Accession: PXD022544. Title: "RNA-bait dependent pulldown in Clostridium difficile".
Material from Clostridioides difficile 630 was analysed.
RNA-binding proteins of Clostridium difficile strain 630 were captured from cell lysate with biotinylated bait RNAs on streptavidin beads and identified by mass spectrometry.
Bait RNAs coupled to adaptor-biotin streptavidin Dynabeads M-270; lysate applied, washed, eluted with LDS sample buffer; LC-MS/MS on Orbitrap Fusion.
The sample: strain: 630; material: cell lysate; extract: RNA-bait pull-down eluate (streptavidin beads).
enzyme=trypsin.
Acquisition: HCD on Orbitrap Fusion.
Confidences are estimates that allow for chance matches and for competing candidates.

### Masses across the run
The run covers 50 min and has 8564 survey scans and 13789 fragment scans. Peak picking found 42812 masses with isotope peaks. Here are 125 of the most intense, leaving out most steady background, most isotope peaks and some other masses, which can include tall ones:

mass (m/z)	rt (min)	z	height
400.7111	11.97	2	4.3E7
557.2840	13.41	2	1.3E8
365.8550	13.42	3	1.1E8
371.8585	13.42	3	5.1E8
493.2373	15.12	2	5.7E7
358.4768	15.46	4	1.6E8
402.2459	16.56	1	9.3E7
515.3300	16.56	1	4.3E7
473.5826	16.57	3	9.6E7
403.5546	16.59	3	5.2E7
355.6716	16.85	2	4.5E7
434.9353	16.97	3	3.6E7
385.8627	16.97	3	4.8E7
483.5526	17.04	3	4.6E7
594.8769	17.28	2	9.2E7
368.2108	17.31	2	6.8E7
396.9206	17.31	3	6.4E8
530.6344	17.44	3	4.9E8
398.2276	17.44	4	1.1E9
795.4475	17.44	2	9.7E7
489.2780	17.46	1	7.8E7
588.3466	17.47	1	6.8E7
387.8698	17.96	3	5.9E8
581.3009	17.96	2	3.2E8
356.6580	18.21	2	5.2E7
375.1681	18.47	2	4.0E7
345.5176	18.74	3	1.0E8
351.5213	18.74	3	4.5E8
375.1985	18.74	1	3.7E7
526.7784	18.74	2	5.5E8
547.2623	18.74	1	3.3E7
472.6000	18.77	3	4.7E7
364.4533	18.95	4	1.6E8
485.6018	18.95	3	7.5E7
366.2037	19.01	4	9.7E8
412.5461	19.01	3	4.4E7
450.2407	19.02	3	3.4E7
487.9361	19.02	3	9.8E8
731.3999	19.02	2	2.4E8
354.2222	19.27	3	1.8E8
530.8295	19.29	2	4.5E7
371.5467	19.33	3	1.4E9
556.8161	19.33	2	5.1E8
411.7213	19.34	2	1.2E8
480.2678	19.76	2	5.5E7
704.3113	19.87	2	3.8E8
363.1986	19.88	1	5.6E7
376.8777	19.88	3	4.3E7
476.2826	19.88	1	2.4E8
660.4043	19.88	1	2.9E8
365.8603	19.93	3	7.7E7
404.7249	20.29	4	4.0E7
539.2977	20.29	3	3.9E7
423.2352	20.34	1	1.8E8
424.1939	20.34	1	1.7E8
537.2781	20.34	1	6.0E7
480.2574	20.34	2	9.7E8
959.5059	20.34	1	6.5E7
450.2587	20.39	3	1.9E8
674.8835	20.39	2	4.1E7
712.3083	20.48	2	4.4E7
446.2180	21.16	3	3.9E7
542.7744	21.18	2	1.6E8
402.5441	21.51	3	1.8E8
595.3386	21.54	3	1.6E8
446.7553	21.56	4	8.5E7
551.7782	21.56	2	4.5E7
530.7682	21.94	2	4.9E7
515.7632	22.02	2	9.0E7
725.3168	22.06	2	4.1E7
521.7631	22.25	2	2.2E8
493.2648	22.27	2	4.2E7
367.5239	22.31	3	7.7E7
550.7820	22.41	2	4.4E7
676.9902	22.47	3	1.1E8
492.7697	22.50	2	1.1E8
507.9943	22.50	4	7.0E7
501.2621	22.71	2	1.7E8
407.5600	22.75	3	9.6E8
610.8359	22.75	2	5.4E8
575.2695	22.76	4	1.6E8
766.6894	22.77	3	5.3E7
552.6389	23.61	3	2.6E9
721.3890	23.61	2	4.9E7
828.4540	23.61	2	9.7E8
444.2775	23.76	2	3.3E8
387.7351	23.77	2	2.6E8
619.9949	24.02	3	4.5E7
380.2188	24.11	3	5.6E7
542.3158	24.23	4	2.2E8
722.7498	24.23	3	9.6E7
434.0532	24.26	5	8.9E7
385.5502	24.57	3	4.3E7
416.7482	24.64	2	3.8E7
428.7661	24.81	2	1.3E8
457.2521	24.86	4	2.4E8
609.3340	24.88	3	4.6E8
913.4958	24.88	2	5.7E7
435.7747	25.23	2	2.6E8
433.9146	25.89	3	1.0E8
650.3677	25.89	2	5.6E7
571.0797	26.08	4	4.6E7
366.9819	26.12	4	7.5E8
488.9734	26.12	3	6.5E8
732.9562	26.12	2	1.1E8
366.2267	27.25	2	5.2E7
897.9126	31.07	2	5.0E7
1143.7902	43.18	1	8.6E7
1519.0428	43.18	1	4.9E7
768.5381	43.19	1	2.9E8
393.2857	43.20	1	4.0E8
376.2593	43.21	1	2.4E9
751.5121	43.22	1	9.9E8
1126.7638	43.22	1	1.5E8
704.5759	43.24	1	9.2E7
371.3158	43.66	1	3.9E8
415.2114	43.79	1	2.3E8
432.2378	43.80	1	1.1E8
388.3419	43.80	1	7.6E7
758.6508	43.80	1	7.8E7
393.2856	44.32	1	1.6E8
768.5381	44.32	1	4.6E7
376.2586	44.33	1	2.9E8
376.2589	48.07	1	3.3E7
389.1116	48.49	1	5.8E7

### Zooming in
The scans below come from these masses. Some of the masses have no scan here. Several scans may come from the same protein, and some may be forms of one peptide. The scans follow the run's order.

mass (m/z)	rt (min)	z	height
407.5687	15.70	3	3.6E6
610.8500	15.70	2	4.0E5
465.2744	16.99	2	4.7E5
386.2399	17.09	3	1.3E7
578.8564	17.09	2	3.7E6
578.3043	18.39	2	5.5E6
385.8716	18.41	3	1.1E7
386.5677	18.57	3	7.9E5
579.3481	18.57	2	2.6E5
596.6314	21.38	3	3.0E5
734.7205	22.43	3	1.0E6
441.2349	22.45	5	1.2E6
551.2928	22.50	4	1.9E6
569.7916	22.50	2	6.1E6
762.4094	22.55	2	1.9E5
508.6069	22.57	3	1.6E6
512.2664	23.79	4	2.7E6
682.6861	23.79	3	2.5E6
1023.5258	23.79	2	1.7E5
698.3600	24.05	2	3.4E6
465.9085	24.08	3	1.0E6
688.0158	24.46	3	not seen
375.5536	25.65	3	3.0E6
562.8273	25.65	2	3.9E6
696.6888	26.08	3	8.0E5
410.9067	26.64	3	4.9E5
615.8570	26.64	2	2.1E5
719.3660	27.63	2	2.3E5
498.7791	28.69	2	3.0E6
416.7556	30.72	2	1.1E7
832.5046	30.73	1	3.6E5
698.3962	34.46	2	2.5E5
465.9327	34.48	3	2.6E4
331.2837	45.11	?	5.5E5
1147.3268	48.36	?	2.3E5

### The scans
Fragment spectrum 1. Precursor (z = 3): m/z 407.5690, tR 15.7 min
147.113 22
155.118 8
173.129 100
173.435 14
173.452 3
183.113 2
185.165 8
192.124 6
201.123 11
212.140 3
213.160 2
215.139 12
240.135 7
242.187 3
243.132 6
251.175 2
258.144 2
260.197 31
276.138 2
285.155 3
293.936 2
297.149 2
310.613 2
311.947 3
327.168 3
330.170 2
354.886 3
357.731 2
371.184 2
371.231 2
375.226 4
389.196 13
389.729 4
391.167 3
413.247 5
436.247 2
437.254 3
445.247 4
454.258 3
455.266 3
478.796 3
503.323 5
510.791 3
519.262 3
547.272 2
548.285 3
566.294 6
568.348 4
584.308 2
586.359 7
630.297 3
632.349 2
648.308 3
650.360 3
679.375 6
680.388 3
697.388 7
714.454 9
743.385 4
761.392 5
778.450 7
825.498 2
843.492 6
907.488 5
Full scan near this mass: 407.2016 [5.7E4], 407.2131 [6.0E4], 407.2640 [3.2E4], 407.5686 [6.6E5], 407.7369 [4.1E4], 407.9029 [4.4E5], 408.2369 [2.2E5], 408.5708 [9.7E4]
Best hit: TVIEKM[Oxidation]KDIK (confident)
Protein: ATP-dependent RNA helicase CshA (CD630_07610, Q189V7)
Ions assigned: a2 173.129 | y2 260.197 | y1 147.113 | internal IE-CO 215.139 | b2 201.123 | y6-CH4SO 714.454 | internal VI-CO 185.165 | y6 778.450 | y5-CH4SO 586.359 | internal EK-H2O 240.135 | y7-CH4SO 843.492 | internal IE 243.132 | y7 907.488 | y4 503.323 | y3 375.226 | y7-H2O²⁺ 445.247 | y6²⁺ 389.729 | internal M[Oxidation]KD 391.167 | y8-CH4SO²⁺ 478.796 | y5 650.360 | y2-H2O 242.187 | y8²⁺ 510.791 | internal KM[Oxidation]KD 519.262 | y7²⁺ 454.258 | y6-CH4SO²⁺ 357.731 | y5-H2O 632.349 | internal KM[Oxidation] 276.138 | internal VI 213.160 | internal IEK 371.231 | internal EK 258.144 | b2-H2O 183.113

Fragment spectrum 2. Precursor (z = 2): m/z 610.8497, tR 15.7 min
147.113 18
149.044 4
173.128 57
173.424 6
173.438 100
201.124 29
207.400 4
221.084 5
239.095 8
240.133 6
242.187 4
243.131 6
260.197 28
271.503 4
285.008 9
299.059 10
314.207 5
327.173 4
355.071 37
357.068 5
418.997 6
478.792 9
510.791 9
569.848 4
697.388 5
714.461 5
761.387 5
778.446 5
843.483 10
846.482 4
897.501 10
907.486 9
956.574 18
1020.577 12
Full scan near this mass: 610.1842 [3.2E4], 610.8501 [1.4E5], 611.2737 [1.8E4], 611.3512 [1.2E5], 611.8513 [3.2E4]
Same neutral mass as scan 1, at another charge and at about the same time. Shared peaks include that scan's b2, y1, y2, y6, y7 and y8²⁺.
Best hit: TVIEKM[Oxidation]KDIK (confident)
Protein: ATP-dependent RNA helicase CshA (CD630_07610, Q189V7)
Ions assigned: a2 173.128 | b2 201.124 | y2 260.197 | y8-CH4SO 956.574 | y1 147.113 | y8 1020.577 | b8-CH4SO 897.501 | y8²⁺ 510.791 | y8-CH4SO²⁺ 478.792 | y7 907.486 | b3 314.207 | y6 778.446 | y2-H2O 242.187 | b7 846.482

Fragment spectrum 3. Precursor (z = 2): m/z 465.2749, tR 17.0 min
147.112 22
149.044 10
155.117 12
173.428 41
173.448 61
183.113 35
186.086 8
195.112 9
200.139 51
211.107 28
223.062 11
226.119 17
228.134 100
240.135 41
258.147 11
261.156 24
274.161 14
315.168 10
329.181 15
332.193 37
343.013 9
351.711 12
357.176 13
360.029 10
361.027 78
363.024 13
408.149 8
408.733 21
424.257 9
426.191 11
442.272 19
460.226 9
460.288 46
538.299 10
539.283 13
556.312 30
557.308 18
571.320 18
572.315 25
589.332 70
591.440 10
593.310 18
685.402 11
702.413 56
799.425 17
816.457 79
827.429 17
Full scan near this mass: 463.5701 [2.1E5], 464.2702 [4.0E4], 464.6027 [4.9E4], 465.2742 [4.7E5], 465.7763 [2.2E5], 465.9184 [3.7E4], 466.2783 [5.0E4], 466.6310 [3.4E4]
Best hit: INIEKANK (confident)
Protein: ATP-dependent RNA helicase CshA (CD630_07610, Q189V7)
Ions assigned: b2 228.134 | y7 816.457 | y5 589.332 | y6 702.413 | a2 200.139 | y4 460.288 | internal EK-H2O 240.135 | y3 332.193 | b2-NH3 211.107 | y2 261.156 | y1 147.112 | y7²⁺ 408.733 | y5-H2O 571.320 | y7-NH3 799.425 | internal EKA 329.181 | internal NIE 357.176 | y6²⁺ 351.711 | internal EK 258.147 | y3-NH3 315.168 | internal AN 186.086

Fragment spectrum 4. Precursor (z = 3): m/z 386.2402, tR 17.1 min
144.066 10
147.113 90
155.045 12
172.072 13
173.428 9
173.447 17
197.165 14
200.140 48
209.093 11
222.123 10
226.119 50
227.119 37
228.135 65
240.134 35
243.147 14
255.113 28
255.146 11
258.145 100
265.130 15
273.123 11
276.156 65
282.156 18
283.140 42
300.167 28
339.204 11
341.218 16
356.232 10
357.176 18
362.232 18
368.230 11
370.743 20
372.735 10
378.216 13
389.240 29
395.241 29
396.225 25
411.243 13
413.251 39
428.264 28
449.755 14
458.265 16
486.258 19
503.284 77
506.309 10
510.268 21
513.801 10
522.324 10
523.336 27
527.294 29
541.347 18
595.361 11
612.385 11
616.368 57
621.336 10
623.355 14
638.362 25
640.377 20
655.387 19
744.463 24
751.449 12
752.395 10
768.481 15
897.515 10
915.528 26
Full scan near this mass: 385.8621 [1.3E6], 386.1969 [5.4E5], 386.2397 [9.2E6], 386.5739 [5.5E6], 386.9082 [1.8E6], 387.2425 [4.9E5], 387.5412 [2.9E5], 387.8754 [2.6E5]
Best hit: IKGNKINIEK (confident)
Protein: ATP-dependent RNA helicase CshA (CD630_07610, Q189V7)
Ions assigned: y2-H2O 258.145 | y1 147.113 | y4 503.284 | y2 276.156 | internal IN 228.135 | y5 616.368 | internal IN-CO 200.140 | b4 413.251 | b4-H2O 395.241 | y3 389.240 | internal KGN 300.167 | internal KGNK 428.264 | b5-H2O 523.336 | y8 915.528 | b4-NH3 396.225 | y6 744.463 | y4-NH3 486.258 | internal NIE 357.176 | b5 541.347 | internal INI 341.218 | y8²⁺ 458.265 | b7 768.481 | internal NK 243.147 | y8-NH3²⁺ 449.755 | internal GN 172.072 | b7-NH3 751.449 | y8-H2O 897.515 | internal NKI 356.232 | y9-NH3²⁺ 513.801 | y6²⁺ 372.735

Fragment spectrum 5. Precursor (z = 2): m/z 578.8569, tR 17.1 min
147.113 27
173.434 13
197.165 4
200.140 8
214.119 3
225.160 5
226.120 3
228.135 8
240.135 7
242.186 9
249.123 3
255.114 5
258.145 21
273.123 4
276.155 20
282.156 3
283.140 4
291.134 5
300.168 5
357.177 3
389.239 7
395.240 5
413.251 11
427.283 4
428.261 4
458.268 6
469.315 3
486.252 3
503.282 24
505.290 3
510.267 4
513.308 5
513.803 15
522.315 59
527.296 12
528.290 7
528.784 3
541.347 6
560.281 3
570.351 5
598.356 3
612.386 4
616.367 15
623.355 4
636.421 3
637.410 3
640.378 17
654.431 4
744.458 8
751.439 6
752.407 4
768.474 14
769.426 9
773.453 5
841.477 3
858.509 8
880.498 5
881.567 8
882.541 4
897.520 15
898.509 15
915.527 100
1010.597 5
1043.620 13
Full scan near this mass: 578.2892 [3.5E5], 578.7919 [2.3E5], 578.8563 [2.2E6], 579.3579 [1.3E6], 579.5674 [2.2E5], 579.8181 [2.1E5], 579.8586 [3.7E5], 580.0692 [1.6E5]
Same neutral mass as scan 4, in a different charge state and at about the same time. The peaks in common include that scan's y1, y2, y3, y4, y5, y6, y8 and y8²⁺.
Best hit: IKGNKINIEK (confident)
Protein: ATP-dependent RNA helicase CshA (CD630_07610, Q189V7)
Ions assigned: y8 915.527 | y9²⁺ 522.315 | y1 147.113 | y4 503.282 | y2-H2O 258.145 | y2 276.155 | y8-H2O 897.520 | y9-NH3²⁺ 513.803 | y5 616.367 | b7 768.474 | y9 1043.620 | b4 413.251 | b2 242.186 | y7 858.509 | internal IN-CO 200.140 | y6 744.458 | internal IN 228.135 | y3 389.239 | b7-NH3 751.439 | b5 541.347 | y8²⁺ 458.268 | b4-H2O 395.240 | internal KGN 300.168 | b9 1010.597 | y9-H2O²⁺ 513.308 | b2-NH3 225.160 | b6 654.431 | internal KGNK 428.261 | b6-H2O 636.421 | internal NIE 357.177 | y5-H2O 598.356 | b6-NH3 637.410 | internal KINI 469.315 | y4-NH3 486.252 | y7-NH3 841.477

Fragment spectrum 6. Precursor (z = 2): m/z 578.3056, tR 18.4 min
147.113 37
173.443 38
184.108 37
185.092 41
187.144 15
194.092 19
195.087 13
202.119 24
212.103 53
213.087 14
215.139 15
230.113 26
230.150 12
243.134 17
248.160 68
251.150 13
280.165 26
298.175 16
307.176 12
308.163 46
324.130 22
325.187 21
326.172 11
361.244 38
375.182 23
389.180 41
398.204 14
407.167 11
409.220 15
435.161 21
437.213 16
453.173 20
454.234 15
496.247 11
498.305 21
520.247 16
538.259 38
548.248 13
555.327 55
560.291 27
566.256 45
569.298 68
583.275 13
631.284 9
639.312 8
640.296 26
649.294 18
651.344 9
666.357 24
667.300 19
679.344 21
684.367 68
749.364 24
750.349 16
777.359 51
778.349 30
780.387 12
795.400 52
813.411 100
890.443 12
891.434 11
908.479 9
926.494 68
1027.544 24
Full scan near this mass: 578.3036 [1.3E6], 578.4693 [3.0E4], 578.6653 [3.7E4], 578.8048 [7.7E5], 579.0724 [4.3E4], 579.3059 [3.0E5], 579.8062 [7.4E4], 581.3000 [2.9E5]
Best hit: QTIEEGHLTK (confident)
Protein: ATP-dependent RNA helicase CshA (CD630_07610, Q189V7)
Ions assigned: y7 813.411 | y6 684.367 | y8 926.494 | y2 248.160 | precursor-H2O²⁺ 569.298 | y5 555.327 | b2-H2O 212.103 | y7-H2O 795.400 | b7-H2O 777.359 | b7-H2O²⁺ 389.180 | y3 361.244 | y1 147.113 | b6-H2O 640.296 | b2 230.113 | a2 202.119 | y9 1027.544 | y6-H2O 666.357 | internal EGH 324.130 | y4 498.305 | b3-H2O 325.187 | internal EEGH 453.173 | internal IE 243.134 | internal EGHL 437.213 | b4-H2O 454.234 | internal TI 215.139 | internal TI-CO 187.144 | internal GHLT 409.220 | y7-H2O²⁺ 398.204 | b2-NH3 213.087 | internal GH 195.087 | b5-H2O 583.275 | internal HL 251.150 | b8-H2O 890.443 | y2-H2O 230.150 | b3-NH3 326.172 | b9-H2O²⁺ 496.247 | y8-H2O 908.479

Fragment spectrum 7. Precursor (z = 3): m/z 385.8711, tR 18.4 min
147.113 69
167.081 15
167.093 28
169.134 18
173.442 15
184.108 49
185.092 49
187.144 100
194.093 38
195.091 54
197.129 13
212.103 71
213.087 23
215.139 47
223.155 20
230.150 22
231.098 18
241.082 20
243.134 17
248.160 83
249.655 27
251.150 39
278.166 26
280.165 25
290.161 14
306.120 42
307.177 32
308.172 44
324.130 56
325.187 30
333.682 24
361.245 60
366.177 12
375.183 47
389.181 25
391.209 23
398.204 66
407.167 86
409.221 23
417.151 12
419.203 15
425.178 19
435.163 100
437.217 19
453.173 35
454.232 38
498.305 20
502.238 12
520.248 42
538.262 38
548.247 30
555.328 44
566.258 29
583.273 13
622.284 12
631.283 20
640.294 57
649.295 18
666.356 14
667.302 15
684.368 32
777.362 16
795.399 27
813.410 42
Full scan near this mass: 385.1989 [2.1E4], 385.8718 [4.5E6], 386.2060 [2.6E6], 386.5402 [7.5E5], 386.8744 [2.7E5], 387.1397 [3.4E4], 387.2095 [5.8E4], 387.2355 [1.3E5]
The same neutral mass as scan 6, at another charge and at about the same time. Shared peaks include that scan's y1, y2, y3, y4, y5, y6 and y7.
Best hit: QTIEEGHLTK (confident)
Protein: ATP-dependent RNA helicase CshA (CD630_07610, Q189V7)
Ions assigned: y2 248.160 | b2-H2O 212.103 | y1 147.113 | y7-H2O²⁺ 398.204 | y3 361.245 | b6-H2O 640.294 | internal EGH 324.130 | internal GHL 308.172 | y5 555.328 | internal EGH-H2O 306.120 | y7 813.410 | b4-H2O 454.232 | internal EEGH 453.173 | y6 684.368 | b3-H2O 325.187 | y4²⁺ 249.655 | y7-H2O 795.399 | y5²⁺ 278.166 | b7-H2O²⁺ 389.181 | y6-H2O²⁺ 333.682 | b2-NH3 213.087 | internal GHLT 409.221 | y2-H2O 230.150 | y4 498.305 | internal EGHL 437.217 | y6-H2O 666.356 | b5-H2O 583.273

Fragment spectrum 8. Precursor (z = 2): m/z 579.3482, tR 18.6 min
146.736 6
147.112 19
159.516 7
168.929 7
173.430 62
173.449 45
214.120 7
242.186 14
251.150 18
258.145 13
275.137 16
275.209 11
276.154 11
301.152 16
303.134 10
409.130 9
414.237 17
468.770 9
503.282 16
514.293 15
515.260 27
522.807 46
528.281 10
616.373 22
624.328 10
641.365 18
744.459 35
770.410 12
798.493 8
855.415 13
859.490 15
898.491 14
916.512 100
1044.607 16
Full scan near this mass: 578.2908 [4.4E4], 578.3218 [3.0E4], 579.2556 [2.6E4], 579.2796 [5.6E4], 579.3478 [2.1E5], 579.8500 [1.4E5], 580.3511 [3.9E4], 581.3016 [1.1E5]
Against scan 5, this peptide measures about 0.98 Da heavier. Recurring here: scan 5's b2, y1, y2, y4, y5 and y6. Moved by the same mass, divided by the ion's charge: scan 5's b4 to 414.237, y7 to 859.490, y8 to 916.512, y9 to 1044.607, y9²⁺ to 522.807.
Best hit: IKGN[Deamidated]KINIEK (confident)
Protein: ATP-dependent RNA helicase CshA (CD630_07610, Q189V7)
Ions assigned: y8 916.512 | y9²⁺ 522.807 | y6 744.459 | y5 616.373 | y1 147.112 | b4 414.237 | y9 1044.607 | internal KGN[Deamidated] 301.152 | y4 503.282 | y9-NH3²⁺ 514.293 | y7 859.490 | y8-H2O 898.491 | b2 242.186 | y2-H2O 258.145 | y2 276.154

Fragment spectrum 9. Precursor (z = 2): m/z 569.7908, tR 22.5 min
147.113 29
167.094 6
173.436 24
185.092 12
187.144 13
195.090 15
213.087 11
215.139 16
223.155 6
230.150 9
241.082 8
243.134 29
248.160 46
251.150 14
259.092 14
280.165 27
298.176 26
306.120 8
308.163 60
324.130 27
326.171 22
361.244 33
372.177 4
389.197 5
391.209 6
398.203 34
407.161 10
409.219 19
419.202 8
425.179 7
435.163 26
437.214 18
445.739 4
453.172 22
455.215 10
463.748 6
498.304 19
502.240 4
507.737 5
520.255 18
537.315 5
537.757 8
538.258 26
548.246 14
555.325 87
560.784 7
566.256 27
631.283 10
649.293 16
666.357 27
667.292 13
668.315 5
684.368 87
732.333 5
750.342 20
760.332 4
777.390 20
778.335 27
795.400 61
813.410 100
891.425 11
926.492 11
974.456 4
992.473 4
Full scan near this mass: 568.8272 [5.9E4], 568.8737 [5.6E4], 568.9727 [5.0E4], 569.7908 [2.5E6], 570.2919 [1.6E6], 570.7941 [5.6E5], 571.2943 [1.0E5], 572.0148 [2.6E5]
Compared with scan 7, this peptide measures about 17.02 Da lighter. Shared peaks include scan 7's y1, y2, y3, y4, y5, y6 and y7.
Best hit: [Gln->pyro-Glu]-QTIEEGHLTK (confident)
Protein: ATP-dependent RNA helicase CshA (CD630_07610, Q189V7)
Ions assigned: y7 813.410 | y5 555.325 | y6 684.368 | y7-H2O 795.400 | b3-H2O 308.163 | y2 248.160 | y7-H2O²⁺ 398.203 | y3 361.244 | internal IE 243.134 | y1 147.113 | y6-H2O 666.357 | b7 778.335 | internal EGH 324.130 | a3 298.176 | internal EEGH 453.172 | b3 326.171 | a7 750.342 | y4 498.304 | internal GHLT 409.219 | internal EGHL 437.214 | internal TI 215.139 | internal HL 251.150 | internal EE 259.092 | internal TI-CO 187.144 | a2 185.092 | y8 926.492 | b2 213.087 | b8 891.425 | b4 455.215 | y2-H2O 230.150 | internal EE-H2O 241.082 | internal EGH-H2O 306.120 | precursor-H2O²⁺ 560.784 | y8²⁺ 463.748 | internal HL-CO 223.155 | y5-H2O 537.315 | b7-H2O 760.332 | b9 992.473 | internal IEE 372.177 | b9-H2O 974.456

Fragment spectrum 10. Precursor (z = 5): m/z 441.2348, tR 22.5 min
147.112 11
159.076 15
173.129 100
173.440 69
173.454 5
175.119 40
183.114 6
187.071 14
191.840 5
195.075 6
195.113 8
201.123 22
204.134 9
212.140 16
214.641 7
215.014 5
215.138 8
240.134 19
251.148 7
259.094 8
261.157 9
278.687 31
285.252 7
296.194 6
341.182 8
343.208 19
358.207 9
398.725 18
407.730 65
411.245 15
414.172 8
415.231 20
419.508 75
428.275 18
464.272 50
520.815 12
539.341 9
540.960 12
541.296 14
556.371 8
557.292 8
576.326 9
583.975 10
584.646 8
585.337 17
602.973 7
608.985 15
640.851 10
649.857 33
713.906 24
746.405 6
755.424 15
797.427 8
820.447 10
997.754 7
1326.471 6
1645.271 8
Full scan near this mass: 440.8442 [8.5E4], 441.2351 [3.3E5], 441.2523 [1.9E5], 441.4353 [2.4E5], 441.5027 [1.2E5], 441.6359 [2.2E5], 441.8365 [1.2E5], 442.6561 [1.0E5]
Best hit: LSLGEEM[Oxidation]KEEIIEEKPRR (confident)
Protein: ATP-dependent RNA helicase CshA (CD630_07610, Q189V7)
Ions assigned: a2 173.129 | y6²⁺ 407.730 | y7²⁺ 464.272 | y1 175.119 | y10²⁺ 649.857 | y4²⁺ 278.687 | y11²⁺ 713.906 | b2 201.123 | y5²⁺ 343.208 | y3 428.275 | y6-H2O²⁺ 398.725 | y9²⁺ 585.337 | internal GE-CO 159.076 | y3-NH3 411.245 | internal GE 187.071 | y8²⁺ 520.815 | y10-H2O²⁺ 640.851 | y4-NH3 539.341 | y9-H2O²⁺ 576.326 | y4 556.371 | internal EE 259.094 | y6-NH3 797.427 | y3²⁺ 214.641 | b3-H2O 296.194 | b2-H2O 183.114

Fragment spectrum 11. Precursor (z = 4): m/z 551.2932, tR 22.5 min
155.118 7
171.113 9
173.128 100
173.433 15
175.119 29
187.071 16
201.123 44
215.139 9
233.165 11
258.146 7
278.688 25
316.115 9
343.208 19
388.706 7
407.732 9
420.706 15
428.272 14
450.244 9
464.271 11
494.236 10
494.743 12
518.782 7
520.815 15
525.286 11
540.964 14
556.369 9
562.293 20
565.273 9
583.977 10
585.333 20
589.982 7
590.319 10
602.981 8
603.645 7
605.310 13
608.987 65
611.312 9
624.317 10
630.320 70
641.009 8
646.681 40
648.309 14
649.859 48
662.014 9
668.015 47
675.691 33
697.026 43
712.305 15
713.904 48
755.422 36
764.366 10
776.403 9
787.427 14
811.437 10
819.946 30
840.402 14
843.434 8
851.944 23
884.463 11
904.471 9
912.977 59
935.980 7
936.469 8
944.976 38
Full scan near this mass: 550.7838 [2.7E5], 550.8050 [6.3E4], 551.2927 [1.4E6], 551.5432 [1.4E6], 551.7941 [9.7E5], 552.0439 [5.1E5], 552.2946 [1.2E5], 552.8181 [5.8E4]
Same neutral mass as scan 10, in a different charge state and at about the same time. Recurring here: scan 10's y4²⁺, y5²⁺, y6²⁺, y7²⁺, y8²⁺, y9²⁺, y10²⁺ and y11²⁺.
Best hit: LSLGEEM[Oxidation]KEEIIEEKPRR (confident)
Protein: ATP-dependent RNA helicase CshA (CD630_07610, Q189V7)
Ions assigned: a2 173.128 | y15³⁺ 630.320 | y15-CH4SO²⁺ 912.977 | y11²⁺ 713.904 | y10²⁺ 649.859 | y16³⁺ 668.015 | b2 201.123 | y17³⁺ 697.026 | y15²⁺ 944.976 | y12-CH4SO²⁺ 755.422 | y13-CH4SO²⁺ 819.946 | y1 175.119 | y4²⁺ 278.688 | y13²⁺ 851.944 | y9²⁺ 585.333 | y5²⁺ 343.208 | internal GE 187.071 | y8²⁺ 520.815 | y3 428.272 | y12²⁺ 787.427 | y12³⁺ 525.286 | y7²⁺ 464.271 | y14³⁺ 611.312 | internal GEE 316.115 | y6²⁺ 407.732 | internal LG 171.113 | y4 556.369 | b16²⁺ 936.469 | y13-NH3²⁺ 843.434 | internal KE 258.146
Apparently also in the isolation window: IFKM[Oxidation]DFAGR, charge 2, m/z 550.78; its peaks: y4 450.244 | y5 565.273 | y6 712.305 | y7 840.402

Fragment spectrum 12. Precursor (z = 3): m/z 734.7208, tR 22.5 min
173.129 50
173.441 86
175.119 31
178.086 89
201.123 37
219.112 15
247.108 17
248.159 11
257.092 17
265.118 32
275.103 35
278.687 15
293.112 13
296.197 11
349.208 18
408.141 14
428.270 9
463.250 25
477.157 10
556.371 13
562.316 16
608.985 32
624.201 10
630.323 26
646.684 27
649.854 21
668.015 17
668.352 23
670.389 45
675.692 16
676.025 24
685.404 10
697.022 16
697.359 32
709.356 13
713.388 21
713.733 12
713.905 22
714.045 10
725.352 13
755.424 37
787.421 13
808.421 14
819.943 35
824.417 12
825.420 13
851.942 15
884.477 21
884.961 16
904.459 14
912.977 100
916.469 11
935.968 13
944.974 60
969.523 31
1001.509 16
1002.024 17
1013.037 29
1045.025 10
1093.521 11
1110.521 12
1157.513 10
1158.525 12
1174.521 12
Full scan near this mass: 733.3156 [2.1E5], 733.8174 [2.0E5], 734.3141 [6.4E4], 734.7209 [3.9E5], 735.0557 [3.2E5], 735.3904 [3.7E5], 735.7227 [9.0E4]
Same neutral mass as scan 10, in a different charge state and at about the same time. The peaks in common include that scan's b2, y1, y3, y4, y4²⁺, y10²⁺ and y11²⁺.
Best hit: LSLGEEM[Oxidation]KEEIIEEKPRR (confident)
Protein: ATP-dependent RNA helicase CshA (CD630_07610, Q189V7)
Ions assigned: y15-CH4SO²⁺ 912.977 | y15²⁺ 944.974 | a2 173.129 | b2 201.123 | y12-CH4SO²⁺ 755.424 | y13-CH4SO²⁺ 819.943 | y17³⁺ M+1 697.359 | y16-CH4SO²⁺ 969.523 | y1 175.119 | y17-CH4SO²⁺ 1013.037 | y16³⁺ M+1 668.352 | y11²⁺ 713.905 | y10²⁺ 649.854 | precursor-CH4SO³⁺ 713.388 | y16³⁺ 668.015 | y17³⁺ 697.022 | y16²⁺ 1001.509 | y13²⁺ 851.942 | y4²⁺ 278.687 | b8 904.459 | y4 556.371 | y15-H2O²⁺ 935.968 | y12²⁺ 787.421 | y14²⁺ 916.469 | b3-H2O 296.197 | y17²⁺ 1045.025 | y5 685.404 | y3 428.270

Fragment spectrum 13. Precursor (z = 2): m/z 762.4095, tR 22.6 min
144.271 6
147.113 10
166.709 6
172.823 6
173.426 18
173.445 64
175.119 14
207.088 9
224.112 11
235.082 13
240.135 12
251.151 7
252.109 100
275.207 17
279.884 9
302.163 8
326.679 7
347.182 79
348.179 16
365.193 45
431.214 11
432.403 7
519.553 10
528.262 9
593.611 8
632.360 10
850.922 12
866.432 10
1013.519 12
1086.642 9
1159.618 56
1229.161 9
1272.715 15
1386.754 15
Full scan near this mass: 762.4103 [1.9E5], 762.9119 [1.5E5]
Best hit: HNIPTITDVEEKK (confident)
Protein: ATP-dependent RNA helicase CshA (CD630_07610, Q189V7)
Ions assigned: b2 252.109 | b3-H2O 347.182 | y10 1159.618 | b3 365.193 | y2 275.207 | y11 1272.715 | y12 1386.754 | b2-NH3 235.082 | a2 224.112 | internal TITD 431.214 | y5 632.360 | y1 147.113

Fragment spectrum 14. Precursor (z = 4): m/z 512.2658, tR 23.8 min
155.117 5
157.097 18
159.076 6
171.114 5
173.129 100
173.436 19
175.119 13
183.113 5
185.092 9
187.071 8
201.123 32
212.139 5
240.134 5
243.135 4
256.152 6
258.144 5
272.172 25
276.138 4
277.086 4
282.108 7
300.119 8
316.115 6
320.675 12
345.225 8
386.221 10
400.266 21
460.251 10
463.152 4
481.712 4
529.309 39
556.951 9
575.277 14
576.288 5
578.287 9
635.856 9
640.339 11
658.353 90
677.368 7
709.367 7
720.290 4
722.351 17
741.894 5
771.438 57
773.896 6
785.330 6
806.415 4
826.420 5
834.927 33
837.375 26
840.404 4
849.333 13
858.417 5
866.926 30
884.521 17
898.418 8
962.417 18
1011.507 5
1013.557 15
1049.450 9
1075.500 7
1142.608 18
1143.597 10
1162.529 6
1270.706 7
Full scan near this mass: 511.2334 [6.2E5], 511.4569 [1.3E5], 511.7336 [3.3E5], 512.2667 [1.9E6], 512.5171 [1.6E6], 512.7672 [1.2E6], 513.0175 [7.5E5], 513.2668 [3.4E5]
Against scan 10, this peptide measures about 156.10 Da lighter. The peaks in common include that scan's b2 and y1. Shifted by that mass, divided by the ion's charge: that scan's y3 to 272.172 (y2 here), y4 to 400.266 (y3 here), y7²⁺ to 386.221 (y6²⁺ here), y11²⁺ to 635.856 (y10²⁺ here).
Best hit: LSLGEEM[Oxidation]KEEIIEEKPR (confident)
Protein: ATP-dependent RNA helicase CshA (CD630_07610, Q189V7)
Ions assigned: a2 173.129 | y5 658.353 | y6 771.438 | y4 529.309 | y14-CH4SO²⁺ 834.927 | b2 201.123 | y14²⁺ 866.926 | y2 272.172 | y3 400.266 | y9 1142.608 | y7 884.521 | y8 1013.557 | y1 175.119 | y5-H2O²⁺ 320.675 | y5-H2O 640.339 | y6²⁺ 386.221 | y10²⁺ 635.856 | y14³⁺ 578.287 | internal GE 187.071 | y10 1270.706 | y11²⁺ 709.367 | y4-H2O²⁺ 256.152 | y12²⁺ 773.896 | internal GE-CO 159.076 | internal GEE 316.115 | b10 1162.529 | y12-CH4SO²⁺ 741.894 | internal KE-H2O 240.134 | y14-NH3²⁺ 858.417 | internal KE 258.144 | internal LG 171.114 | b2-H2O 183.113 | internal M[Oxidation]K 276.138 | internal GEEM[Oxidation] 463.152 | internal EI 243.135 | internal EM[Oxidation] 277.086

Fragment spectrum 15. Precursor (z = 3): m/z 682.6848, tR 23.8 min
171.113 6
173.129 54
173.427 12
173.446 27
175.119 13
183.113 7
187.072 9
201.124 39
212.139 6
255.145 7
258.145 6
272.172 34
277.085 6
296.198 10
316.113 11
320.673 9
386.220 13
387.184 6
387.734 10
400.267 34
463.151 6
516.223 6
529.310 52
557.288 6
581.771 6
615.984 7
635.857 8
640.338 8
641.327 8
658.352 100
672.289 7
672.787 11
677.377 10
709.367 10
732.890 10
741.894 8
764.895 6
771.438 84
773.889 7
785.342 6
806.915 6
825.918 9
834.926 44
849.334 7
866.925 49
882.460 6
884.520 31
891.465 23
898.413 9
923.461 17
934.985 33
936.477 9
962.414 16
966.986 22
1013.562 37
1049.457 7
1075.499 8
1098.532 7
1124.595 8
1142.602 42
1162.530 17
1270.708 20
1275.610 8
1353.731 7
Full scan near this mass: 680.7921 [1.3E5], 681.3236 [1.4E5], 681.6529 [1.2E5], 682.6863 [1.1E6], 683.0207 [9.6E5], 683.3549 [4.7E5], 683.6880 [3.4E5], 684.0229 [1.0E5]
The same neutral mass as scan 14, in a different charge state and at about the same time. Shared peaks include that scan's y7, y8, y9, y10, y10²⁺, y11²⁺, y12²⁺ and y14²⁺.
Best hit: LSLGEEM[Oxidation]KEEIIEEKPR (confident)
Protein: ATP-dependent RNA helicase CshA (CD630_07610, Q189V7)
Ions assigned: y5 658.352 | y6 771.438 | a2 173.129 | y4 529.310 | y14²⁺ 866.925 | y14-CH4SO²⁺ 834.926 | y9 1142.602 | b2 201.124 | y8 1013.562 | y3 400.267 | y2 272.172 | y16-CH4SO²⁺ 934.985 | y7 884.520 | y15-CH4SO²⁺ 891.465 | y16²⁺ 966.986 | y10 1270.708 | y15²⁺ 923.461 | b10 1162.530 | y1 175.119 | y6²⁺ 386.220 | internal GEE 316.113 | b3-H2O 296.198 | y11-CH4SO²⁺ 677.377 | y11²⁺ 709.367 | y5-H2O²⁺ 320.673 | b16²⁺ 936.477 | internal GE 187.072 | y12-CH4SO²⁺ 741.894 | y9-H2O 1124.595 | y5-H2O 640.338 | y5-NH3 641.327 | y10²⁺ 635.857 | b11 1275.610 | y11-CH4SO 1353.731 | b2-H2O 183.113 | y2-NH3 255.145 | y15³⁺ 615.984 | y12²⁺ 773.889 | b10-CH4SO 1098.532 | b10²⁺ 581.771 | y12-H2O²⁺ 764.895 | internal LG 171.113 | internal EM[Oxidation] 277.085 | internal KE 258.145 | internal GEEM[Oxidation] 463.151

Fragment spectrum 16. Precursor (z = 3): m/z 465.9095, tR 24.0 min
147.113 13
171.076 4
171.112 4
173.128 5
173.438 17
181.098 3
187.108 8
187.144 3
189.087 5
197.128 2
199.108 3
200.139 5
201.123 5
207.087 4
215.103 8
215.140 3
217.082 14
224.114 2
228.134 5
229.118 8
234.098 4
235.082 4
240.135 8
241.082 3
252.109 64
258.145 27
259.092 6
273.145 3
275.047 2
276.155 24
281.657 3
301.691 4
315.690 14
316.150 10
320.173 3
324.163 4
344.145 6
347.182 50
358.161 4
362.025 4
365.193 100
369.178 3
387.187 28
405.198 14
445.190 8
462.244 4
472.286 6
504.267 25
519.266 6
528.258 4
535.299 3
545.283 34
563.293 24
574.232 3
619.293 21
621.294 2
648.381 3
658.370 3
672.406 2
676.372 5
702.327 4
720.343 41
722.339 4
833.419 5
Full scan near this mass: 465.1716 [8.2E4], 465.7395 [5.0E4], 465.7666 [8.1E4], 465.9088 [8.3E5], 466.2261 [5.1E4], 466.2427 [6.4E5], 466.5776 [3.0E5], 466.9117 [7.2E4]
Against scan 13, this peptide measures about 128.10 Da lighter. Recurring here: scan 13's b2, b3 and y1. Moved by the same mass: scan 13's y5 to 504.267 (y4 here).
Best hit: HNIPTITDVEEK (confident)
Protein: ATP-dependent RNA helicase CshA (CD630_07610, Q189V7)
Ions assigned: b3 365.193 | b2 252.109 | b3-H2O 347.182 | y6 720.343 | b5-H2O 545.283 | y3-H2O 387.187 | y2-H2O 258.145 | y4 504.267 | b5 563.293 | y2 276.155 | y5 619.293 | y3 405.198 | internal TD 217.082 | y1 147.113 | internal TDV 316.150 | internal VE 229.118 | internal DV-CO 187.108 | internal DV 215.103 | internal TDVE 445.190 | internal EE 259.092 | internal DVE 344.145 | y7 833.419 | internal NI-CO 200.139 | internal VE-CO 201.123 | internal NI 228.134 | b6 676.372 | internal TD-CO 189.087 | b2-NH3 235.082 | internal VEE 358.161 | b4 462.244 | b2-H2O 234.098 | y6-H2O 702.327 | internal PT-CO 171.112 | internal PT 199.108 | internal EE-H2O 241.082 | internal TI 215.140 | a6 648.381 | internal TI-CO 187.144 | b6-H2O 658.370 | internal PT-H2O 181.098 | a5 535.299 | b5-H2O²⁺ 273.145 | internal TI-H2O 197.128 | a2 224.114

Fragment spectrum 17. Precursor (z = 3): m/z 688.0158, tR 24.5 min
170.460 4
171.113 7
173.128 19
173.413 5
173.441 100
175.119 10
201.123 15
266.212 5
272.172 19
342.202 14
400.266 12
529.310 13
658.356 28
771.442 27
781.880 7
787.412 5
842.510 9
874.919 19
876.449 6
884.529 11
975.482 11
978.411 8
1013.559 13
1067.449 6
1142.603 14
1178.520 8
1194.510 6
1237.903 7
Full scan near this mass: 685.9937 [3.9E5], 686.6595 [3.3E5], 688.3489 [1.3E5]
Compared with scan 14, the neutral mass is about 15.99 Da heavier. Recurring here: that scan's y2, y3, y4, y5, y6, y7, y8 and y9. Moved by the same mass, divided by the ion's charge: scan 14's b10 to 1178.520, y12²⁺ to 781.880, y14²⁺ to 874.919.
Best hit: LSLGEEM[Dioxidation]KEEIIEEKPR (leaning)
Protein: ATP-dependent RNA helicase CshA (CD630_07610, Q189V7), if the peptide is right
Ions assigned: y5 658.356 | y6 771.442 | y2 272.172 | a2 173.128 | y14²⁺ 874.919 | b2 201.123 | y9 1142.603 | y8 1013.559 | y4 529.310 | y3 400.266 | y7 884.529 | y1 175.119 | b10 1178.520 | internal LG 171.113 | y12²⁺ 781.880

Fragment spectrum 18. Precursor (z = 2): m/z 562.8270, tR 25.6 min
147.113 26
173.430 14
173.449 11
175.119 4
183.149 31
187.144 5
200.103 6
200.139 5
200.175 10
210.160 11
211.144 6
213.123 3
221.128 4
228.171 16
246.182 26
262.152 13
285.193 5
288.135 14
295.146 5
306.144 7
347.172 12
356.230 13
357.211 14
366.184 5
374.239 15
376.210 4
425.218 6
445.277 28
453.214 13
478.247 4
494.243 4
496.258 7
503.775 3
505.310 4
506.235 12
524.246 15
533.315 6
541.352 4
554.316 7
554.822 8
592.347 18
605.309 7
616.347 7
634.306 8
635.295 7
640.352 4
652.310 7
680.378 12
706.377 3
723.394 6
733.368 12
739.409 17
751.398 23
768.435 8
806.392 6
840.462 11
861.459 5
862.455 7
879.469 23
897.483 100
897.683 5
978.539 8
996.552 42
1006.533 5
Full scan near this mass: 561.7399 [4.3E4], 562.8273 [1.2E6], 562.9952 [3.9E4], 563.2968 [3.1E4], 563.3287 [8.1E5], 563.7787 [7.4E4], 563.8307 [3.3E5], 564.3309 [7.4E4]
Best hit: KVGTFFAQVK (confident)
Protein: ATP-dependent RNA helicase CshA (CD630_07610, Q189V7)
Ions assigned: y8 897.483 | y9 996.552 | y4 445.277 | y1 147.113 | y2 246.182 | b8 879.469 | y5 592.347 | y6 739.409 | b2 228.171 | y3 374.239 | y3-NH3 357.211 | internal GTF-H2O 288.135 | y3-H2O 356.230 | internal GTFF 453.214 | b6 680.378 | internal FAQ 347.172 | b2-H2O 210.160 | y7 840.462 | a2 200.175 | precursor-NH3²⁺ M+1 554.822 | b9 978.539 | precursor-NH3²⁺ 554.316 | internal GTF 306.144 | internal AQ 200.103 | b2-NH3 211.144 | internal FFA 366.184 | b8-H2O 861.459 | b3 285.193 | internal FF 295.146 | internal FFAQ 494.243 | b7²⁺ 376.210

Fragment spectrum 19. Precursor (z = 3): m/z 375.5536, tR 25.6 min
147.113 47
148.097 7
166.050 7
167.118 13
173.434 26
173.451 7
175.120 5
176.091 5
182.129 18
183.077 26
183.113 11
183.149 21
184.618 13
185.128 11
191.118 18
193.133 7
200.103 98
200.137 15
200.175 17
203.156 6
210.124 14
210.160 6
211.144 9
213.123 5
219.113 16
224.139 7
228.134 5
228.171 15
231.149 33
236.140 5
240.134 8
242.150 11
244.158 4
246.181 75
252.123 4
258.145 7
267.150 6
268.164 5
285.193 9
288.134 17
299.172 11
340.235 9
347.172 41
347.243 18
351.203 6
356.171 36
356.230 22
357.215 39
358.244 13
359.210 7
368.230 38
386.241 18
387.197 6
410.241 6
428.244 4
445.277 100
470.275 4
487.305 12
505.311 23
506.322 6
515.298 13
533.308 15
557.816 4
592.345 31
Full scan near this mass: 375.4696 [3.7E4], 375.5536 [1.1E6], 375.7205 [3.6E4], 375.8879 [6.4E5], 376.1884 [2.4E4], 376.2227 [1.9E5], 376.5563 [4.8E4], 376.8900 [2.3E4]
The same neutral mass as scan 18, in a different charge state and at about the same time. Recurring here: scan 18's b2, b3, y1, y2, y4 and y5.
Best hit: KVGTFFAQVK (confident)
Protein: ATP-dependent RNA helicase CshA (CD630_07610, Q189V7)
Ions assigned: y4 445.277 | internal AQ 200.103 | y2 246.181 | y1 147.113 | internal FAQ 347.172 | y3-NH3 357.215 | b4-H2O 368.230 | y5 592.345 | a5 505.311 | y3-H2O 356.230 | b4 386.241 | internal FA-CO 191.118 | a2 200.175 | internal FA 219.113 | b2 228.171 | internal QV-CO 200.137 | b5 533.308 | b5-H2O 515.298 | a4 358.244 | b4-H2O²⁺ 184.618 | internal AQV 299.172 | b2-NH3 211.144 | b3 285.193 | internal VGT-H2O 240.134 | internal VGT 258.145 | b2-H2O 210.160 | b3-NH3 268.164 | internal QV 228.134

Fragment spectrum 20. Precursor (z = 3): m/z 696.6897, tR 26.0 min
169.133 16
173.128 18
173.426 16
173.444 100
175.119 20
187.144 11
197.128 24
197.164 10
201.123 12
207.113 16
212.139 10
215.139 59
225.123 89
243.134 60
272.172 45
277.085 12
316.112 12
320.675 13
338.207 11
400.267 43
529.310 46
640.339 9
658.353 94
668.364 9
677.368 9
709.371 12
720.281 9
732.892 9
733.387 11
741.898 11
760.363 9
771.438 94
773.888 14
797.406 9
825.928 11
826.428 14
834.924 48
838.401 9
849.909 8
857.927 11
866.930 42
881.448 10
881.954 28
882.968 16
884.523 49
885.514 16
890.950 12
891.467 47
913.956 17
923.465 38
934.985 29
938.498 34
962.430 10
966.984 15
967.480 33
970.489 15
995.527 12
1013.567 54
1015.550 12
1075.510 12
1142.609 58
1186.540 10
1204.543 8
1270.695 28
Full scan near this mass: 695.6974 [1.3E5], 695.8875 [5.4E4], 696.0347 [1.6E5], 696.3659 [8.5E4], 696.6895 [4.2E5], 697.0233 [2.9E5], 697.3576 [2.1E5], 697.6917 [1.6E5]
Relative to scan 14, the neutral mass is about 42.01 Da heavier. Shared peaks include scan 14's y6, y7, y8, y9, y10, y11²⁺, y12²⁺ and y14²⁺. Shifted by that mass: that scan's b2 to 243.134, b10 to 1204.543.
Best hit: [Acetyl]-LSLGEEM[Oxidation]KEEIIEEKPR (fairly confident)
Protein: ATP-dependent RNA helicase CshA (CD630_07610, Q189V7)
Ions assigned: y6 771.438 | y5 658.353 | b2-H2O 225.123 | b2 243.134 | a2 215.139 | y9 1142.609 | y8 1013.567 | y7 884.523 | y14-CH4SO²⁺ 834.924 | y15-CH4SO²⁺ 891.467 | y4 529.310 | y2 272.172 | y3 400.267 | y14²⁺ 866.930 | y15²⁺ 923.465 | y16²⁺ M+1 967.480 | y16-CH4SO²⁺ 934.985 | y10 1270.695 | y1 175.119 | internal SL-CO 173.128 | y16²⁺ 966.984 | y12²⁺ 773.888 | y5-H2O²⁺ 320.675 | y11²⁺ 709.371 | b9 1075.510 | internal GEE 316.112 | internal SL 201.123 | internal EM[Oxidation] 277.085 | b3-H2O 338.207 | y14-H2O²⁺ 857.927 | y12-CH4SO²⁺ 741.898 | b10-H2O 1186.540 | y5-H2O 640.339 | b10 1204.543

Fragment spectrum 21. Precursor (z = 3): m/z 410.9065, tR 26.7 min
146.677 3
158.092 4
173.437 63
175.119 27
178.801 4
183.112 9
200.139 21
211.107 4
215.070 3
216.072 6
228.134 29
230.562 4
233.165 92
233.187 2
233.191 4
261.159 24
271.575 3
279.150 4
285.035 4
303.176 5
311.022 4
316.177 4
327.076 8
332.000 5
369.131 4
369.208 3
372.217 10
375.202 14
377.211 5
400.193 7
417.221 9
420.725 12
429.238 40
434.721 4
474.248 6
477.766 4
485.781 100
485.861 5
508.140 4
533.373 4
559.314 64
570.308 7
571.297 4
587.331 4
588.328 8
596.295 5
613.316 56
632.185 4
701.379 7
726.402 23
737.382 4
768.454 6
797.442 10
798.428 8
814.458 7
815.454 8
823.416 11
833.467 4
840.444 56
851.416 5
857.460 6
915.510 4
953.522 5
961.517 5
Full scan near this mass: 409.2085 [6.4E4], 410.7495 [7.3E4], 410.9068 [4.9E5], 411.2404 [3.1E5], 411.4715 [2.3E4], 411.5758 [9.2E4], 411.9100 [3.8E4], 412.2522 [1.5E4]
Best hit: LFINIGRNQR (confident)
Protein: ATP-dependent RNA helicase CshA (CD630_07610, Q189V7)
Ions assigned: y8²⁺ 485.781 | a2 233.165 | y9²⁺ 559.314 | y7-NH3 840.444 | y5-NH3 613.316 | y7²⁺ 429.238 | internal IN 228.134 | y1 175.119 | b2 261.159 | y6-NH3 726.402 | internal IN-CO 200.139 | internal FIN 375.202 | y7-NH3²⁺ 420.725 | y6²⁺ 372.217 | y3 417.221 | y3-NH3 400.193 | y8-NH3 953.522 | y2 303.176 | y1-NH3 158.092

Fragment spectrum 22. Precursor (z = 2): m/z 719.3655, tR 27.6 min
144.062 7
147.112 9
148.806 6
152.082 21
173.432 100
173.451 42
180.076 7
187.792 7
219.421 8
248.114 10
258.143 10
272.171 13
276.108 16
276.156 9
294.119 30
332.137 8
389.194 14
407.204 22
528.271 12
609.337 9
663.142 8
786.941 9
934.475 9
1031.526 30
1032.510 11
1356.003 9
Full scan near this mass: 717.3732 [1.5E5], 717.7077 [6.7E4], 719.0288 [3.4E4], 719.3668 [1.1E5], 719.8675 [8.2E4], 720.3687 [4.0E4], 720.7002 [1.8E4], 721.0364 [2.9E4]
Relative to scan 16, this peptide measures about 42.01 Da heavier. Shared peaks include scan 16's y1 and y2. Shifted by that mass: that scan's b2 to 294.119, b3 to 407.204.
Best hit: [Acetyl]-HNIPTITDVEEK (fairly confident)
Protein: ATP-dependent RNA helicase CshA (CD630_07610, Q189V7)
Ions assigned: b2 294.119 | y9 1031.526 | b3 407.204 | a1 152.082 | b2-H2O 276.108 | b3-H2O 389.194 | y2-H2O 258.143 | y2 276.156 | y1 147.112 | b1 180.076

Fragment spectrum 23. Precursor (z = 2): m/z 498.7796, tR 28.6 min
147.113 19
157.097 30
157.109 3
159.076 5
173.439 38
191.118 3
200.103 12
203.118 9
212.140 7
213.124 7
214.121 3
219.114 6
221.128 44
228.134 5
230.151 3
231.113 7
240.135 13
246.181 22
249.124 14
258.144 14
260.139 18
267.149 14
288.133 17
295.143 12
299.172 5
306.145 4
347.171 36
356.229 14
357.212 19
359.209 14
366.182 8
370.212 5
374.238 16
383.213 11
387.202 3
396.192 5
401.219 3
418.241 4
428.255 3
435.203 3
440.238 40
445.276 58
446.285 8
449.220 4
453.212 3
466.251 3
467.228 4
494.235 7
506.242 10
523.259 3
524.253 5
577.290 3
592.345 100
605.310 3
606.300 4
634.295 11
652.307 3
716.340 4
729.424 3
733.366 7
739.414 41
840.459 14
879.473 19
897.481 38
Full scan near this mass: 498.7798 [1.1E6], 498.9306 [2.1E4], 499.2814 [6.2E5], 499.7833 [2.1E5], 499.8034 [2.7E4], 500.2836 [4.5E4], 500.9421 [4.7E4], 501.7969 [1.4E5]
Relative to scan 19, this peptide measures about 128.09 Da lighter. The peaks in common include that scan's y1, y2, y4 and y5. Moved by the same mass: scan 19's b3 to 157.097 (b2 here), b4 to 258.144 (b3 here).
Best hit: VGTFFAQVK (confident)
Protein: ATP-dependent RNA helicase CshA (CD630_07610, Q189V7)
Ions assigned: y5 592.345 | y4 445.276 | internal TF-CO 221.128 | y6 739.414 | y8-H2O²⁺ 440.238 | y8 897.481 | internal FAQ 347.171 | b2 157.097 | y2 246.181 | y3-NH3 357.212 | y8-H2O 879.473 | y1 147.113 | internal GTF-H2O 288.133 | y3 374.238 | b3 258.144 | y7 840.459 | internal FF-CO 267.149 | y3-H2O 356.229 | internal TF 249.124 | b3-H2O 240.135 | internal AQ 200.103 | internal FF 295.143 | internal FFA 366.182 | b7-H2O 733.366 | internal TF-H2O 231.113 | internal FA 219.114 | internal TFF 396.192 | internal AQV 299.172 | internal QV 228.134 | y6²⁺ 370.212 | internal GT 159.076 | internal GTF 306.145 | internal TFFA 467.228 | b6-H2O 605.310 | internal GTFF 453.212 | b4-H2O 387.202 | internal FA-CO 191.118 | a3 230.151

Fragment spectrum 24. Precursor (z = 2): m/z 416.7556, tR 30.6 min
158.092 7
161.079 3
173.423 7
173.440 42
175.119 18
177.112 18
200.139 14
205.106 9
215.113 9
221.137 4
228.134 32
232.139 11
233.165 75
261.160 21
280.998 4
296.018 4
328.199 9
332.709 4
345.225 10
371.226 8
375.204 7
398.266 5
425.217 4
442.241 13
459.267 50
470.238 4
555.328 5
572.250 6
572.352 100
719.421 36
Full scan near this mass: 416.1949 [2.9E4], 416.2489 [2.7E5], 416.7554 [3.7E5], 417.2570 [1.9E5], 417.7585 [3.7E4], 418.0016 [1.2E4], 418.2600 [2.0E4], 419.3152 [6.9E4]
Best hit: LFINIGR (confident)
Protein: ATP-dependent RNA helicase CshA (CD630_07610, Q189V7)
Ions assigned: y5 572.352 | a2 233.165 | y4 459.267 | y6 719.421 | internal IN 228.134 | b2 261.160 | y1 175.119 | internal IN-CO 200.139 | y4-NH3 442.241 | y2 232.139 | y3 345.225 | y2-NH3 215.113 | y3-NH3 328.199 | internal FIN 375.204 | y1-NH3 158.092 | y5-NH3 555.328

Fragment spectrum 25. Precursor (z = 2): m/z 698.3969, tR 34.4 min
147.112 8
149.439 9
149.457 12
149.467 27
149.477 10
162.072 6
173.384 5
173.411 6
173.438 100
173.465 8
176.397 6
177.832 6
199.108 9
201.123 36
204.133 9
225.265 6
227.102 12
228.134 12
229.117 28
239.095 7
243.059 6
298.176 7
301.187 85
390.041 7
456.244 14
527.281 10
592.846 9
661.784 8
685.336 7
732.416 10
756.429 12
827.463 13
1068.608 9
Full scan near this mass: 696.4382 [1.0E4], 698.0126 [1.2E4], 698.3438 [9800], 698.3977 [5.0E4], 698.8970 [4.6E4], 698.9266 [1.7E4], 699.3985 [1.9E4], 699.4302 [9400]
Best hit: DIVGAIAGEVGIPGK (confident)
Protein: ATP-dependent RNA helicase CshA (CD630_07610, Q189V7)
Ions assigned: y3 301.187 | a2 201.123 | b2 229.117 | b5 456.244 | y9 827.463 | internal VGA 228.134 | y8 756.429 | y12 1068.608 | y2 204.133 | y1 147.112

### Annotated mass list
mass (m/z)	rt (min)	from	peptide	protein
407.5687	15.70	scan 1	TVIEKM[Oxidation]KDIK	ATP-dependent RNA helicase CshA (Q189V7)
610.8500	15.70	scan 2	TVIEKM[Oxidation]KDIK	ATP-dependent RNA helicase CshA (Q189V7)
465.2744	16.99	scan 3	INIEKANK	ATP-dependent RNA helicase CshA (Q189V7)
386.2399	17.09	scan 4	IKGNKINIEK	ATP-dependent RNA helicase CshA (Q189V7)
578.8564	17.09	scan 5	IKGNKINIEK	ATP-dependent RNA helicase CshA (Q189V7)
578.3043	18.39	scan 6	QTIEEGHLTK	ATP-dependent RNA helicase CshA (Q189V7)
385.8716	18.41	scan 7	QTIEEGHLTK	ATP-dependent RNA helicase CshA (Q189V7)
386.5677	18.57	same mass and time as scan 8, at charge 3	IKGN[Deamidated]KINIEK	ATP-dependent RNA helicase CshA (Q189V7)
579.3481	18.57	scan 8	IKGN[Deamidated]KINIEK	ATP-dependent RNA helicase CshA (Q189V7)
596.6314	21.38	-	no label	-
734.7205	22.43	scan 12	LSLGEEM[Oxidation]KEEIIEEKPRR	ATP-dependent RNA helicase CshA (Q189V7)
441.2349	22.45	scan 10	LSLGEEM[Oxidation]KEEIIEEKPRR	ATP-dependent RNA helicase CshA (Q189V7)
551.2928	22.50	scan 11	LSLGEEM[Oxidation]KEEIIEEKPRR	ATP-dependent RNA helicase CshA (Q189V7)
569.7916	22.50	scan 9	[Gln->pyro-Glu]-QTIEEGHLTK	ATP-dependent RNA helicase CshA (Q189V7)
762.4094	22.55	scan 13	HNIPTITDVEEKK	ATP-dependent RNA helicase CshA (Q189V7)
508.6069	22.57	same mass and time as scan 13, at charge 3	HNIPTITDVEEKK	ATP-dependent RNA helicase CshA (Q189V7)
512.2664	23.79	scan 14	LSLGEEM[Oxidation]KEEIIEEKPR	ATP-dependent RNA helicase CshA (Q189V7)
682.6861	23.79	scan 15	LSLGEEM[Oxidation]KEEIIEEKPR	ATP-dependent RNA helicase CshA (Q189V7)
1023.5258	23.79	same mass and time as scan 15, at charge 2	LSLGEEM[Oxidation]KEEIIEEKPR	ATP-dependent RNA helicase CshA (Q189V7)
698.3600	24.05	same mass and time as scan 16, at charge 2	HNIPTITDVEEK	ATP-dependent RNA helicase CshA (Q189V7)
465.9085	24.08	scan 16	HNIPTITDVEEK	ATP-dependent RNA helicase CshA (Q189V7)
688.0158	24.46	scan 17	LSLGEEM[Dioxidation]KEEIIEEKPR (uncertain)	ATP-dependent RNA helicase CshA (Q189V7), if the peptide is right
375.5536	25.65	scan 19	KVGTFFAQVK	ATP-dependent RNA helicase CshA (Q189V7)
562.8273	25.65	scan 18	KVGTFFAQVK	ATP-dependent RNA helicase CshA (Q189V7)
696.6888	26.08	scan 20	[Acetyl]-LSLGEEM[Oxidation]KEEIIEEKPR	ATP-dependent RNA helicase CshA (Q189V7)
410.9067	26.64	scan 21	LFINIGRNQR	ATP-dependent RNA helicase CshA (Q189V7)
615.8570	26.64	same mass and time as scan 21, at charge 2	LFINIGRNQR	ATP-dependent RNA helicase CshA (Q189V7)
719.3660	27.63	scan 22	[Acetyl]-HNIPTITDVEEK	ATP-dependent RNA helicase CshA (Q189V7)
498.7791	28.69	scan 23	VGTFFAQVK	ATP-dependent RNA helicase CshA (Q189V7)
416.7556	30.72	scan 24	LFINIGR	ATP-dependent RNA helicase CshA (Q189V7)
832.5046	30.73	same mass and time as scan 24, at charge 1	LFINIGR	ATP-dependent RNA helicase CshA (Q189V7)
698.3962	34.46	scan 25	DIVGAIAGEVGIPGK	ATP-dependent RNA helicase CshA (Q189V7)
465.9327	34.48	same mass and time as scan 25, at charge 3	DIVGAIAGEVGIPGK	ATP-dependent RNA helicase CshA (Q189V7)
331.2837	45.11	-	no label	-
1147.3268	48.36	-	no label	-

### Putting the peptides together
- Scans 1, 2, 3, 4, 5, 6, 7, 8, 9, 10, 11, 12, 13, 14, 15, 16, 18, 19, 20, 21, 22, 23, 24 and 25: 13 peptides of ATP-dependent RNA helicase CshA (CD630_07610, Q189V7). These scans cover residues 369-400, 426-443, 461-470, 475-489 and 512-534 of its 537 residues. Scan 17 may belong here too.